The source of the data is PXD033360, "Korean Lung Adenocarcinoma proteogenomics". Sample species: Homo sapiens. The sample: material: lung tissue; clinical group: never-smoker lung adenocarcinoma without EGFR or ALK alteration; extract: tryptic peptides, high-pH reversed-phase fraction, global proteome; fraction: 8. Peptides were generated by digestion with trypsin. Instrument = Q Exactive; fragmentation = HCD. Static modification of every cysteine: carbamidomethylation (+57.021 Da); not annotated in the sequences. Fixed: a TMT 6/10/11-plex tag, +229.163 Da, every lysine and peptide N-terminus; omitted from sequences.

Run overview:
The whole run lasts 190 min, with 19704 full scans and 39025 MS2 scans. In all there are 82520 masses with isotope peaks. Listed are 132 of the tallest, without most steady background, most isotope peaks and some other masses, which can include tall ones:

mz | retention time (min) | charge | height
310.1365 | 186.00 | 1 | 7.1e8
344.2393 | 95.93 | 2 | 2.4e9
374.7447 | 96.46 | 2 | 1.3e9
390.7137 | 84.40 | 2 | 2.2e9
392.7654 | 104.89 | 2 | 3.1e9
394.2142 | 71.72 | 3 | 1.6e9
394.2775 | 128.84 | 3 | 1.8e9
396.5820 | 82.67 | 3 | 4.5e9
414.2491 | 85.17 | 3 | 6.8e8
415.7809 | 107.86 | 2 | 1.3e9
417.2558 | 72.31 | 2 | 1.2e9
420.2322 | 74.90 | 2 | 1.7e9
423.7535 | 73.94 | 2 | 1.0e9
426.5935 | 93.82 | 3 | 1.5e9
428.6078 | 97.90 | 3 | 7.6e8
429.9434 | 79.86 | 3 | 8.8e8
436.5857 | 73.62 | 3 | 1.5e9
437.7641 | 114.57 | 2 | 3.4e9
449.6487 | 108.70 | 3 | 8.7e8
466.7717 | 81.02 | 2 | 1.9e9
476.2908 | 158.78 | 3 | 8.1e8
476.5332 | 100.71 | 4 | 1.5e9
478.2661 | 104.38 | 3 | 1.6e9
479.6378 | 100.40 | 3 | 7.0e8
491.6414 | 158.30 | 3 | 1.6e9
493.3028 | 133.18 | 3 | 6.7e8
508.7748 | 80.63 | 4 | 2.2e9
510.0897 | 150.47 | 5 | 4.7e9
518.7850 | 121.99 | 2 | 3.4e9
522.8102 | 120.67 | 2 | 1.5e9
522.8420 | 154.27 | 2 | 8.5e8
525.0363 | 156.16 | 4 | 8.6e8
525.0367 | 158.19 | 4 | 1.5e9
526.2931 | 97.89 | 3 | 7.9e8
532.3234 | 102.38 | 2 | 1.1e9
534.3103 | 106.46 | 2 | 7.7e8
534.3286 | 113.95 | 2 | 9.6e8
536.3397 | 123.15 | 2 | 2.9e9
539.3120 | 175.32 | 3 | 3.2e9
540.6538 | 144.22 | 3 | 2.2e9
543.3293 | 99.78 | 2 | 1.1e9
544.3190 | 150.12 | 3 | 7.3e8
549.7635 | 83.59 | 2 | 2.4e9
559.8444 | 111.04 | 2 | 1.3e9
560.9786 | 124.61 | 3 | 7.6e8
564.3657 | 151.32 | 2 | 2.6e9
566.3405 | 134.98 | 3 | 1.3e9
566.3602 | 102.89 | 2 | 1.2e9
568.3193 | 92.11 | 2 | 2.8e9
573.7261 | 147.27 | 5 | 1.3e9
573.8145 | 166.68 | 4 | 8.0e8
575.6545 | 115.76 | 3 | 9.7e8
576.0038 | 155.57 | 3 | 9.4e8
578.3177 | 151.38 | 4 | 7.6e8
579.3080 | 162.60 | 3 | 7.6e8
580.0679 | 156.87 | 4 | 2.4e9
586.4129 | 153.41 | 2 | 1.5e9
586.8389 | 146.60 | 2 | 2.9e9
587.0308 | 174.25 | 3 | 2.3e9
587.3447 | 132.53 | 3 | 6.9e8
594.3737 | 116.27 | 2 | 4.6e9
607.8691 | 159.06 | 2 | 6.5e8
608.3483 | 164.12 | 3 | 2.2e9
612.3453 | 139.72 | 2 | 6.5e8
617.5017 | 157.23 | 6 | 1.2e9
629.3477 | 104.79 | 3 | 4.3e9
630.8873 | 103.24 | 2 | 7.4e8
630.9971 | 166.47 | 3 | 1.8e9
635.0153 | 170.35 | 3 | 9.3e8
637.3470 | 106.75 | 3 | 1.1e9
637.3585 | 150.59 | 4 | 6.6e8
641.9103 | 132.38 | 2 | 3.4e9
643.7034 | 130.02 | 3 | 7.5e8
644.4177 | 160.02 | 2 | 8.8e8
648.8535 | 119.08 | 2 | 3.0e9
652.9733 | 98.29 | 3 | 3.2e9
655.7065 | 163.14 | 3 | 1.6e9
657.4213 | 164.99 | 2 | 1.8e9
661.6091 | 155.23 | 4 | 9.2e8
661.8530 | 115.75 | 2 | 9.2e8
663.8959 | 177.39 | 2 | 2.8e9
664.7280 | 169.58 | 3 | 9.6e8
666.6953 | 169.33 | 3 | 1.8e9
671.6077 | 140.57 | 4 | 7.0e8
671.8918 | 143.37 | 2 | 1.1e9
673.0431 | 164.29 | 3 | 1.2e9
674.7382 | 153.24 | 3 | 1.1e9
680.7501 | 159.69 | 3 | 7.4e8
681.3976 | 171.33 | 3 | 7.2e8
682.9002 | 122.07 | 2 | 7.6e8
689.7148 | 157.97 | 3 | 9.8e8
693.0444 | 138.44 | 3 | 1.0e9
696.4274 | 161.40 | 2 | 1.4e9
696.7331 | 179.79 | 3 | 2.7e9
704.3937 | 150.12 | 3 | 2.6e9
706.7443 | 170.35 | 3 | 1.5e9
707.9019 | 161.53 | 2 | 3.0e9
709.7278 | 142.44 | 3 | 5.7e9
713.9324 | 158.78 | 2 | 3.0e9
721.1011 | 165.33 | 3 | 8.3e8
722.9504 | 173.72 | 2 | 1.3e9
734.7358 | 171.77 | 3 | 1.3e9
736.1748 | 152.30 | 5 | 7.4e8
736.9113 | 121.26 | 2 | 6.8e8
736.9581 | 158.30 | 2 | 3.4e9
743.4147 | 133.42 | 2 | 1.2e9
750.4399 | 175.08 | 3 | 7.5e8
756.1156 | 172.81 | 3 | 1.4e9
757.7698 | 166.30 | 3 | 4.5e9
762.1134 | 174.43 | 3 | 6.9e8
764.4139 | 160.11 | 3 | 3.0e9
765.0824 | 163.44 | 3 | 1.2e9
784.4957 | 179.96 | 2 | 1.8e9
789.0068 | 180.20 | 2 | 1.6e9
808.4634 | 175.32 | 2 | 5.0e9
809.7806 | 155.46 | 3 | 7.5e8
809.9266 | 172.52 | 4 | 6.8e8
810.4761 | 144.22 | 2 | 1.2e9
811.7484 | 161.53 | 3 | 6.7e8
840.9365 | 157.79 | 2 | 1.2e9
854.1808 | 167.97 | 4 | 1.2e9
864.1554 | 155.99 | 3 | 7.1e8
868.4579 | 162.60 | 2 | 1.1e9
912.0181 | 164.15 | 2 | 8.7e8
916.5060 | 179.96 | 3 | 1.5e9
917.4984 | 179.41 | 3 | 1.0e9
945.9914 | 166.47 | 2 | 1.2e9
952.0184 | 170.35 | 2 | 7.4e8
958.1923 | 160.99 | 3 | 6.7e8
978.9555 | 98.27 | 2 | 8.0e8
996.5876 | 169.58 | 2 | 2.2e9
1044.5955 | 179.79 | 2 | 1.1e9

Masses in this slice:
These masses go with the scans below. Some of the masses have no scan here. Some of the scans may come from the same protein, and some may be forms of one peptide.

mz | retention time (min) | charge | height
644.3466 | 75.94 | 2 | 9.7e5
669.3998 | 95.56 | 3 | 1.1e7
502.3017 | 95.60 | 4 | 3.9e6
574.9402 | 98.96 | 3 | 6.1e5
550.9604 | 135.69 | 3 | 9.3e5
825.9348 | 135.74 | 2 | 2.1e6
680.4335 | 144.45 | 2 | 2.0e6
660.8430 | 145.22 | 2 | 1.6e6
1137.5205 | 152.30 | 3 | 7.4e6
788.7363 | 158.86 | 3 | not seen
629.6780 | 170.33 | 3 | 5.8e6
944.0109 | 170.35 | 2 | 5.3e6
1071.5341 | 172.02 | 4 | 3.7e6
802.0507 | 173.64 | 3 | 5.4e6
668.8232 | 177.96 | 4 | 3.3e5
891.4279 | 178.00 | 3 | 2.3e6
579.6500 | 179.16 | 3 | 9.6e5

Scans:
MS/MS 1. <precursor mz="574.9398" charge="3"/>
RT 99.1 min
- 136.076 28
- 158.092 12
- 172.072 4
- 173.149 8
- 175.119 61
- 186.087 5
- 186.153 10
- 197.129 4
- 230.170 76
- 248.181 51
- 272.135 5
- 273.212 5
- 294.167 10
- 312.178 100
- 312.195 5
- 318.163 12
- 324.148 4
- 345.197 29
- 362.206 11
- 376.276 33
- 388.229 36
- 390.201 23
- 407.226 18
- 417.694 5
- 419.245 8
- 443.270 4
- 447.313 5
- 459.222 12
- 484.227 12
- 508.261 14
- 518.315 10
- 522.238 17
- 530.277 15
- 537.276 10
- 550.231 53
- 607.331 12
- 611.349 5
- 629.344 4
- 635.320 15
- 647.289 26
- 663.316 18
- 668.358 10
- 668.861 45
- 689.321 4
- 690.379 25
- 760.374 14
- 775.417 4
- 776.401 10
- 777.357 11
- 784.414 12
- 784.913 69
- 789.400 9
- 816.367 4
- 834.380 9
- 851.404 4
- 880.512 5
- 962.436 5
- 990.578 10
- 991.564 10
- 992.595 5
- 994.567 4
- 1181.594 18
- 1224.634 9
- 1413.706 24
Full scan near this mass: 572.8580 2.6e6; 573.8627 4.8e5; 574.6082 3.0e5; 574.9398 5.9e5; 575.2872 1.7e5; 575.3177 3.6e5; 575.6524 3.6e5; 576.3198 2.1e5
Likeliest peptide: CCINGQIYGDHR with an M+1 precursor
Probability: 99%
Explained peaks: 136.08 Y immonium | 158.09 y1-NH3 | 175.12 y1 | 230.17 whole tag | 294.17 y2-H2O | 312.18 y2 | 324.15 y5^2+ | 362.21 a1 | 390.20 b1 | 484.23 y4 | 522.24 a2 | 550.23 b2 | 635.32 a3 | 647.29 y5 | 663.32 b3 | 760.37 y6 | 777.36 b4 | 816.37 b5-H2O | 834.38 b5 | 962.44 b6

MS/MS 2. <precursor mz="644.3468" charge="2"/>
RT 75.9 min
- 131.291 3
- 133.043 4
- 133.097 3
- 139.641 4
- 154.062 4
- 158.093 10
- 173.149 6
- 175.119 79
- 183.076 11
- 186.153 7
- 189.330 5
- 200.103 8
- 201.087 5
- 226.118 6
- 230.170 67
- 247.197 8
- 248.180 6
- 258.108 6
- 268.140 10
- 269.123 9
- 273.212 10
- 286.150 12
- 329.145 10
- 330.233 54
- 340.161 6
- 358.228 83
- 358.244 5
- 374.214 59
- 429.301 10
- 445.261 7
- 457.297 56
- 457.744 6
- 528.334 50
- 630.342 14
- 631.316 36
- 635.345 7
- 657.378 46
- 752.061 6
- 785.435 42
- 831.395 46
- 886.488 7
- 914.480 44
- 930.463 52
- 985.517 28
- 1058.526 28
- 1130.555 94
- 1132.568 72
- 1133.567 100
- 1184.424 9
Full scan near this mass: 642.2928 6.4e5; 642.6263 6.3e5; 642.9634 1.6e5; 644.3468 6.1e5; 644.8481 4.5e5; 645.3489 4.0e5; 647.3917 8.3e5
Likeliest peptide: QVAQ[Deamidated]QEAQR
Probability: 99%
Explained peaks: 158.09 y1-NH3 | 175.12 y1 | 200.10 internal AQ | 201.09 internal AQ[Deamidated] | 230.17 whole tag | 258.11 internal Q[Deamidated]Q | 286.15 y2-NH3 | 329.15 internal AQ[Deamidated]Q | 330.23 a1 | 358.23 b1 | 374.21 y3 | 429.30 a2 | 457.30 b2 | 528.33 b3 | 631.32 y5 | 635.35 precursor-H2O^2+ | 657.38 b4 | 785.44 b5 | 831.40 y7 | 886.49 a6 | 914.48 b6 | 930.46 y8 | 985.52 b7

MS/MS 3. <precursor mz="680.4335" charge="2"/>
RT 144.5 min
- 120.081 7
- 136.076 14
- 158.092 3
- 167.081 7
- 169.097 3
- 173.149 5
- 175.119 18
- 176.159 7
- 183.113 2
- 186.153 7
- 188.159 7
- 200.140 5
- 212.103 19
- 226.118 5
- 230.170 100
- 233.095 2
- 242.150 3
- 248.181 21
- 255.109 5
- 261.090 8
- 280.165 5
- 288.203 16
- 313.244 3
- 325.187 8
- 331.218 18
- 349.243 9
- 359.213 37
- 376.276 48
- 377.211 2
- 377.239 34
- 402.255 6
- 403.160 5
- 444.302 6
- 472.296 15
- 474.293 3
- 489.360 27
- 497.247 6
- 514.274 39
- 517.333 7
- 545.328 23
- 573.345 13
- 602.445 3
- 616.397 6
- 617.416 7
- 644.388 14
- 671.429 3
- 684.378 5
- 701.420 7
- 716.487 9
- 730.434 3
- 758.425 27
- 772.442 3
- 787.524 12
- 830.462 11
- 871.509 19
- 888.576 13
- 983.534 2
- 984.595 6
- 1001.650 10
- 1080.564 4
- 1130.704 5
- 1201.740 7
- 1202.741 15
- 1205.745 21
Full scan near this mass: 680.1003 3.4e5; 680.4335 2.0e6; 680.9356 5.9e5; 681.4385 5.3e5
Likeliest peptide: EITANILK
Probability: 99%
Explained peaks: 230.17 whole tag | 331.22 a1 | 359.21 b1 | 376.28 y1 | 444.30 a2 | 472.30 b2 | 489.36 y2 | 573.35 b3 | 602.45 y3 | 644.39 b4 | 671.43 precursor-H2O^2+ | 716.49 y4 | 730.43 a5 | 758.43 b5 | 787.52 y5 | 871.51 b6 | 888.58 y6 | 984.60 b7 | 1001.65 y7

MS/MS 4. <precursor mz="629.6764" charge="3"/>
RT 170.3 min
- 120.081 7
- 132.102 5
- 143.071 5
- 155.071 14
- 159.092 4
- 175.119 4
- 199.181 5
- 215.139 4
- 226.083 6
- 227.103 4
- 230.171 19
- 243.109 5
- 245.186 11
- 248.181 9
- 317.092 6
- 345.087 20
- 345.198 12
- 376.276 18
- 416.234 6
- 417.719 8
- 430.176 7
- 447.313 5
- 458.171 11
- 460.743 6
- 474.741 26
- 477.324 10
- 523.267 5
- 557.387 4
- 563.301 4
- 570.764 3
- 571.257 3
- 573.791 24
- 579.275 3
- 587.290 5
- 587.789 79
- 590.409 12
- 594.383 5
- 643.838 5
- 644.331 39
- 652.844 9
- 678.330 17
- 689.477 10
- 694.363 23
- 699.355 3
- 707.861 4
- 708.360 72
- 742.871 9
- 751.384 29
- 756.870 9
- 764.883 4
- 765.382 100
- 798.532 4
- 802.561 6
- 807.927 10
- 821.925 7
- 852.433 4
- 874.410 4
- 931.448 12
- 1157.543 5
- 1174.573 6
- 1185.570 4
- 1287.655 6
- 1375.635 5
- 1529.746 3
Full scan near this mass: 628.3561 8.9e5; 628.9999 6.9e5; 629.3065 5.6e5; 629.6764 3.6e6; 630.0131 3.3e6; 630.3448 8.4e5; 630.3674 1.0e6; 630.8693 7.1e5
Likeliest peptide: DAFDRNPELQNLLL
Probability: 99%
Explained peaks: 120.08 F immonium | 132.10 y1 | 227.10 internal PE | 230.17 whole tag | 243.11 internal QN | 245.19 y2 | 345.20 b1 | 416.23 b2 | 417.72 b5^2+ | 474.74 b6^2+ | 523.27 b7^2+ | 563.30 b3 | 579.28 b8-NH3^2+ | 587.79 b8^2+ | 644.33 b9^2+ | 678.33 b4 | 699.36 b10-H2O^2+ | 708.36 b10^2+ | 756.87 b11-NH3^2+ | 765.38 b11^2+ | 821.93 b12^2+ | 931.45 b6-NH3 | 1157.54 b8-NH3 | 1174.57 b8 | 1287.66 b9 | 1529.75 b11

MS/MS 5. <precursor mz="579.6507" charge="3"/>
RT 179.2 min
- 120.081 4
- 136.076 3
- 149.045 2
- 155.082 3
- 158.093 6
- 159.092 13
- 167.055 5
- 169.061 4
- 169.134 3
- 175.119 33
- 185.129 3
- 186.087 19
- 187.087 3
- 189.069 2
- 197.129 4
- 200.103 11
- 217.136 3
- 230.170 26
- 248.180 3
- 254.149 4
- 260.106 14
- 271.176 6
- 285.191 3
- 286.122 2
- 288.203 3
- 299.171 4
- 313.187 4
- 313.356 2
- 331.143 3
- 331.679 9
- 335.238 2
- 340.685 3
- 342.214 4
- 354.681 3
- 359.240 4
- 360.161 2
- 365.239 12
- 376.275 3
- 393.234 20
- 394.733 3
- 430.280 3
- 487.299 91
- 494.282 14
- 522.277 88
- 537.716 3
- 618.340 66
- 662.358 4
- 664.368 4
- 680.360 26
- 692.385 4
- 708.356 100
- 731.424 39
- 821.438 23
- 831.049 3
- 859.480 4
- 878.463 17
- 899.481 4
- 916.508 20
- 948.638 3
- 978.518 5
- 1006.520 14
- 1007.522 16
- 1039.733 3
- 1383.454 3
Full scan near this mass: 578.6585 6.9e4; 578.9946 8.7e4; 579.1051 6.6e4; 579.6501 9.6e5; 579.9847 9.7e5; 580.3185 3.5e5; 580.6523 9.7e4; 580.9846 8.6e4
Likeliest peptide: YEWIGQLMGAALR
Probability: 99%
Explained peaks: 136.08 Y immonium | 158.09 y1-NH3 | 159.09 W immonium | 175.12 y1 | 185.13 internal AL | 186.09 internal GQ | 189.07 internal MG | 200.10 internal GAA | 230.17 whole tag | 260.11 internal MGA | 271.18 y2-NH3 | 288.20 y2 | 299.17 internal IGQ | 313.19 internal GAAL | 331.14 internal MGAA | 342.21 y3-NH3 | 359.24 y3 | 365.24 a1 | 393.23 b1 | 430.28 y4 | 487.30 y5 | 494.28 a2 | 522.28 b2 | 618.34 y6 | 680.36 a3 | 708.36 b3 | 731.42 y7 | 821.44 b4 | 859.48 y8 | 878.46 b5 | 899.48 y9-NH3 | 916.51 y9 | 1006.52 b6 | 1007.52 b6 iso1

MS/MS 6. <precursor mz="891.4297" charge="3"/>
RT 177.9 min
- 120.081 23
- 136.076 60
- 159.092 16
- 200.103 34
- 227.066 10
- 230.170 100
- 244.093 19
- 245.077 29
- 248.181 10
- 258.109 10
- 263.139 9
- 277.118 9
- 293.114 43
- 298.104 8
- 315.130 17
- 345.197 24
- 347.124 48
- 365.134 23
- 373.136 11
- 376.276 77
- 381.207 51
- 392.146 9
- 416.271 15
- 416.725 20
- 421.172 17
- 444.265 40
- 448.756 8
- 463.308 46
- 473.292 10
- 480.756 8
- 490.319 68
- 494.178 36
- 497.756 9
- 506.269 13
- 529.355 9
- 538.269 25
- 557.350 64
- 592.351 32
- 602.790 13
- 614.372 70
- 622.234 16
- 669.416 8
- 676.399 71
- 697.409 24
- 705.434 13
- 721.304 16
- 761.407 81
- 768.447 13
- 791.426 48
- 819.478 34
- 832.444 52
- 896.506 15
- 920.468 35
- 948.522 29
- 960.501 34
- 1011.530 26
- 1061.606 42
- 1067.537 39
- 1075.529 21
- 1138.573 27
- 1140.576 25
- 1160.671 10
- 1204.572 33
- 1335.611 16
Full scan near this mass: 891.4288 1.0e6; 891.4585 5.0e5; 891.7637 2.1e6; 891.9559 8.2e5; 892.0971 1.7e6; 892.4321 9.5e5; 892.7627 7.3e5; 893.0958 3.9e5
Likeliest peptide: DVLGM[Oxidation]AQDEMAQAFEDWNK
Probability: 99%
Explained peaks: 120.08 F immonium | 159.09 W immonium | 200.10 internal AQ | 227.07 internal DE-H2O | 230.17 whole tag | 244.09 internal QD | 245.08 internal DE | 277.12 internal FE | 315.13 internal AQD | 345.20 b1 | 373.14 internal QDE | 376.28 y1 | 392.15 internal FED | 416.27 a2 | 444.27 b2 | 473.29 y2-NH3 | 490.32 y2 | 529.36 a3 | 557.35 b3 | 614.37 b4 | 676.40 y3 | 697.41 b5-CH4SO | 761.41 b5 | 768.45 b6-CH4SO | 791.43 y4 | 832.44 b6 | 896.51 b7-CH4SO | 920.47 y5 | 960.50 b7 | 1011.53 b8-CH4SO | 1067.54 y6 | 1075.53 b8 | 1138.57 y7 | 1140.58 b9-CH4SO | 1204.57 b9 | 1335.61 b10

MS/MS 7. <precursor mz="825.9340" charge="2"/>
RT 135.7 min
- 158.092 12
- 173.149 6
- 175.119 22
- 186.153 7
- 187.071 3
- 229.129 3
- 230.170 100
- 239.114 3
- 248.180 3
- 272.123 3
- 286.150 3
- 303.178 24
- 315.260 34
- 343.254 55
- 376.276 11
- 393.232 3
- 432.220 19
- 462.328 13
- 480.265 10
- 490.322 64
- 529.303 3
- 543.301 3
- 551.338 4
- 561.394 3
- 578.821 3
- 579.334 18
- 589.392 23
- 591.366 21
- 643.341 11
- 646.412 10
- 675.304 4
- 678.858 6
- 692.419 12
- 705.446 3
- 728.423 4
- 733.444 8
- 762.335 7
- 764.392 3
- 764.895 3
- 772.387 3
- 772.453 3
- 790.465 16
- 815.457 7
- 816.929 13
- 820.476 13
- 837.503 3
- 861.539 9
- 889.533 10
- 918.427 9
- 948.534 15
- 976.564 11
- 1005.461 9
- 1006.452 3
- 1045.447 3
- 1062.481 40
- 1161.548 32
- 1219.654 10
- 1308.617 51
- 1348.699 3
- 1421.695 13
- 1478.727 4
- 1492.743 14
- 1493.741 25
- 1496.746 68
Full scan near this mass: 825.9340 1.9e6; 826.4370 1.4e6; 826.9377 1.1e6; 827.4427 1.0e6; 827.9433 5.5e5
Likeliest peptide: LFVGSGVSGGEEGAR
Probability: 99%
Explained peaks: 158.09 y1-NH3 | 175.12 y1 | 187.07 internal GE | 229.13 y2-NH3 | 230.17 whole tag | 286.15 y3-NH3 | 303.18 y3 | 315.26 a1 | 343.25 b1 | 432.22 y4 | 462.33 a2 | 490.32 b2 | 561.39 a3 | 589.39 b3 | 646.41 b4 | 675.30 y7 | 705.45 a5 | 733.44 b5 | 762.34 y8 | 772.45 b6-H2O | 790.47 b6 | 816.93 precursor-H2O^2+ | 861.54 a7 | 889.53 b7 | 918.43 y10 | 976.56 b8 | 1005.46 y11 | 1045.45 y12-NH3 | 1062.48 y12 | 1161.55 y13 | 1219.65 b11 | 1308.62 y14 | 1348.70 b12

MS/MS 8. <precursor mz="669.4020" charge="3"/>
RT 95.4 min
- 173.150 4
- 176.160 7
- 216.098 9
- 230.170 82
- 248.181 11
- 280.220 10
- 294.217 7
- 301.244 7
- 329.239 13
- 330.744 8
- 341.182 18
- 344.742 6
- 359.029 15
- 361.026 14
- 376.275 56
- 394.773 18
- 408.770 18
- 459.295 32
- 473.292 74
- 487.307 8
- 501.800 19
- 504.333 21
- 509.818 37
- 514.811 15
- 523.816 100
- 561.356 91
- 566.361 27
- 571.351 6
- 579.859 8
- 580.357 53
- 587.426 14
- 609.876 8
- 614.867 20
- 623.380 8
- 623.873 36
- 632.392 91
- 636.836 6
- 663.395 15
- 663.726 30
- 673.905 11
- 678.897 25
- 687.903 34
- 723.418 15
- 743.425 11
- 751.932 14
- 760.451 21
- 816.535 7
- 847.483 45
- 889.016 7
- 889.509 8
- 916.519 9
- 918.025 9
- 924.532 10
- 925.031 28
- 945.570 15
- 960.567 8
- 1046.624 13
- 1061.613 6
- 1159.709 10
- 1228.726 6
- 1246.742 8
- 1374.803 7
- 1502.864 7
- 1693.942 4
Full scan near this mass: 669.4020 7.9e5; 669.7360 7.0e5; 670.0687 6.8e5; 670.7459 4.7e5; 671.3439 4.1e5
Likeliest peptide: KTQETLSQAGQK
Probability: 99%
Explained peaks: 216.10 internal SQ | 230.17 whole tag | 294.22 b1^2+ | 344.74 b2^2+ | 376.28 y1 | 408.77 b3^2+ | 473.29 b4^2+ | 487.31 y2-NH3 | 504.33 y2 | 514.81 b5-H2O^2+ | 523.82 b5^2+ | 561.36 y3 | 571.35 b6-H2O^2+ | 580.36 b6^2+ | 587.43 b1 | 614.87 b7-H2O^2+ | 623.87 b7^2+ | 632.39 y4 | 663.40 precursor-H2O^3+ | 663.73 precursor-NH3^3+ | 678.90 b8-H2O^2+ | 687.90 b8^2+ | 723.42 b9^2+ | 743.43 y5-NH3 | 751.93 b10^2+ | 760.45 y5 | 816.54 b3 | 847.48 y6 | 945.57 b4 | 960.57 y7 | 1046.62 b5 | 1061.61 y8 | 1159.71 b6 | 1228.73 b7-H2O | 1246.74 b7 | 1374.80 b8 | 1502.86 b10

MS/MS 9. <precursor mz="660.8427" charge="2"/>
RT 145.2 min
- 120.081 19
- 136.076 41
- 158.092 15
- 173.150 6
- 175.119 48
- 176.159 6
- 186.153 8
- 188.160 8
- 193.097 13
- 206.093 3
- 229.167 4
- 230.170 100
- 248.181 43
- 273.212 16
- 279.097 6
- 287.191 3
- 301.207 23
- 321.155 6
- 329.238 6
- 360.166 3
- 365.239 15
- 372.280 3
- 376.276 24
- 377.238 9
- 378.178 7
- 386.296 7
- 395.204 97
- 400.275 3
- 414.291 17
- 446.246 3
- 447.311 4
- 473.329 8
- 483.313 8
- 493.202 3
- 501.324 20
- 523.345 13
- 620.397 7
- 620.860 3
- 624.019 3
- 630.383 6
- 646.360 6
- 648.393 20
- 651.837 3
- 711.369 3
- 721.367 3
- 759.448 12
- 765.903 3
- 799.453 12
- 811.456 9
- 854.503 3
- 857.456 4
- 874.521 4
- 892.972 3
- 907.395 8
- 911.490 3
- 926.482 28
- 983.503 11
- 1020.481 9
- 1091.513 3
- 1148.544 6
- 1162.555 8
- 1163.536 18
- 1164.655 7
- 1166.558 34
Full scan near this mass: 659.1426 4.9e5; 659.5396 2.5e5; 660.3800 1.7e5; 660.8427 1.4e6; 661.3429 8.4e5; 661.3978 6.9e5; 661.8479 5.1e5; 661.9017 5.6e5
Likeliest peptide: ALSFYDGYR
Probability: 99%
Explained peaks: 120.08 F immonium | 136.08 Y immonium | 158.09 y1-NH3 | 175.12 y1 | 230.17 whole tag | 273.21 a1 | 279.10 internal YD | 301.21 b1 | 321.16 y2-NH3 | 378.18 y3-NH3 | 386.30 a2 | 395.20 y3 | 414.29 b2 | 473.33 a3 | 483.31 b3-H2O | 493.20 y4-NH3 | 501.32 b3 | 620.40 a4 | 630.38 b4-H2O | 648.39 b4 | 651.84 precursor-H2O^2+ | 811.46 b5 | 907.40 y7 | 926.48 b6 | 983.50 b7 | 1020.48 y8

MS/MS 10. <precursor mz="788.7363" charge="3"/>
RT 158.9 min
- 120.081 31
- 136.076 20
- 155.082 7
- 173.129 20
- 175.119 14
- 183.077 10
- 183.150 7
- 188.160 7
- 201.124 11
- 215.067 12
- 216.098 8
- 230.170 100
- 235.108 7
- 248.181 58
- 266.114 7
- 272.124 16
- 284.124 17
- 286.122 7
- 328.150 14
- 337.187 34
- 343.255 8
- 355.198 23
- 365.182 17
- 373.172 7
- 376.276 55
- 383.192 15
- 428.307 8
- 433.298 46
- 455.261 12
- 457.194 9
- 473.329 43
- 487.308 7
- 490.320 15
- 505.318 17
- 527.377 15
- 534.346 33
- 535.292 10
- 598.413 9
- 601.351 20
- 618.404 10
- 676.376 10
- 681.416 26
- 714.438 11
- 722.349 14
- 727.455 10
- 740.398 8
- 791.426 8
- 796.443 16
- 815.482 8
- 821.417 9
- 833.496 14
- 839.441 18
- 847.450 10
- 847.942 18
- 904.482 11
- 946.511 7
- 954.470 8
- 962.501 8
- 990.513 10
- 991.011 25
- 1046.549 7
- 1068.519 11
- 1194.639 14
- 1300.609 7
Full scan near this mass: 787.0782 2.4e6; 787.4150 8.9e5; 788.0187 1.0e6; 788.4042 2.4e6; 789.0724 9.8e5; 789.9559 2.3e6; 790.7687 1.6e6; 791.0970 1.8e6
Likeliest peptide: SGLNLTCALHNDGIYIMSR
Probability: 90%
Explained peaks: 136.08 Y immonium | 175.12 y1 | 230.17 whole tag | 487.31 b3 | 601.35 b4 | 714.44 b5 | 815.48 b6 | 839.44 y7 | 954.47 y8 | 1046.55 b8 | 1068.52 y9

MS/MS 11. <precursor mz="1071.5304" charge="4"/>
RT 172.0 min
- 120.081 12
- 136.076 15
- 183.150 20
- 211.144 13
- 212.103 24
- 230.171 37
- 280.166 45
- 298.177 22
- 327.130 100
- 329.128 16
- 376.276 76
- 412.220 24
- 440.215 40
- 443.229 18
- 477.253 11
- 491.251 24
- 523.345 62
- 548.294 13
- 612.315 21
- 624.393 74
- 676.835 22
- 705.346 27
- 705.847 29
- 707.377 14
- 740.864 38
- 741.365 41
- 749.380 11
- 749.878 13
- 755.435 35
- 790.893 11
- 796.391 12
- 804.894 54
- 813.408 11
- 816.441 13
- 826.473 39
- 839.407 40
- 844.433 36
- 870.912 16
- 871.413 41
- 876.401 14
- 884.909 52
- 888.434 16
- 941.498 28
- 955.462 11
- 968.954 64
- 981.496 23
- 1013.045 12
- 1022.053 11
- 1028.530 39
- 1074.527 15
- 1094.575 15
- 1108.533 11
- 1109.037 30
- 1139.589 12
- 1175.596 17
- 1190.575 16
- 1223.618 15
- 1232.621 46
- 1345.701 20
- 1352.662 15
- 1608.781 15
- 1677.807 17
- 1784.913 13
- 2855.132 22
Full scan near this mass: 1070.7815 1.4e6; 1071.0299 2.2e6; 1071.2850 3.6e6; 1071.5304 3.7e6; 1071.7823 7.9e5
Likeliest peptide: GIFCHHLEEGAQCPAPLSYVPNDLLGFSDAMTFK with an M+3 precursor
Probability: 90%
Next best: GIFCHHLEEGAQCPAPLSYVPN[Deamidated]DLLGFSDAMTFK with an M+2 precursor [10%]
Explained peaks (first sequence): 120.08 F immonium | 136.08 Y immonium | 183.15 internal PL-CO | 211.14 internal PL | 212.10 internal PN | 230.17 whole tag | 280.17 internal PLS-H2O | 298.18 internal PLS | 327.13 internal PND | 329.13 internal CPA | 376.28 y1 | 440.22 internal PNDL | 491.25 b6^2+ | 523.35 y2 | 612.32 b8^2+ | 624.39 y3 | 676.84 b9^2+ | 705.35 b10^2+ | 705.85 b10^2+ iso1 | 707.38 b4 | 740.86 b11^2+ | 741.37 b11^2+ iso1 | 755.44 y4 | 804.89 b12^2+ | 816.44 a5 | 826.47 y5 | 844.43 b5 | 876.40 b13-NH3^2+ | 884.91 b13^2+ | 941.50 y6 | 968.95 b15^2+ | 981.50 b6 | 1028.53 y7 | 1094.58 b7 | 1108.53 b18-H2O^2+ | 1109.04 b18-H2O^2+ iso1 | 1175.60 y8 | 1223.62 b8 | 1232.62 y9 | 1345.70 y10 | 1352.66 b9 | 1608.78 b12 | 1784.91 y14

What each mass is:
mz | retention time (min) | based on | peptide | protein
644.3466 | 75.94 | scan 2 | QVAQ[Deamidated]QEAQR | PHB2
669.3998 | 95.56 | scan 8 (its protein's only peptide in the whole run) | KTQETLSQAGQK | TPD52L2 (rests on one peptide)
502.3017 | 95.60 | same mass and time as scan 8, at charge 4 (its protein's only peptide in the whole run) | KTQETLSQAGQK | TPD52L2 (rests on one peptide)
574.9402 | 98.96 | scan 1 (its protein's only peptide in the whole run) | CCINGQIYGDHR with an M+1 precursor | ATP8B1 (rests on one peptide)
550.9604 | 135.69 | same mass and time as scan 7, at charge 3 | LFVGSGVSGGEEGAR | PGD
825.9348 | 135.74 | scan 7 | LFVGSGVSGGEEGAR | PGD
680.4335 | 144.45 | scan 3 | EITANILK | PGD
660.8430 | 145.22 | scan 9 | ALSFYDGYR | PGD
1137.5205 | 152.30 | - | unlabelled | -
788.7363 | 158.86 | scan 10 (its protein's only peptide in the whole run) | SGLNLTCALHNDGIYIMSR | KLHL42 (rests on one peptide)
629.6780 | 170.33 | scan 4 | DAFDRNPELQNLLL | PGD
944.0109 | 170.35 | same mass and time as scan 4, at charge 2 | DAFDRNPELQNLLL | PGD
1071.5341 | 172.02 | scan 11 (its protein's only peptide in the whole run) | GIFCHHLEEGAQCPAPLSYVPNDLLGFSDAMTFK with an M+3 precursor | UGT1A10 (rests on one peptide)
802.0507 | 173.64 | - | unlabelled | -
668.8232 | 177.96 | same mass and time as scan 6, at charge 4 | DVLGM[Oxidation]AQDEMAQAFEDWNK | PGD
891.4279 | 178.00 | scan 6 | DVLGM[Oxidation]AQDEMAQAFEDWNK | PGD
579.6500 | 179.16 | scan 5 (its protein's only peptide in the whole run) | YEWIGQLMGAALR | HECTD3 (rests on one peptide)

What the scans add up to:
- Scans 3, 4, 6, 7 and 9: 5 peptides of 6-phosphogluconate dehydrogenase, decarboxylating (PGD, P52209). These scans cover residues 122-136, 207-225, 234-241, 378-391 and 426-434 of its 483 residues.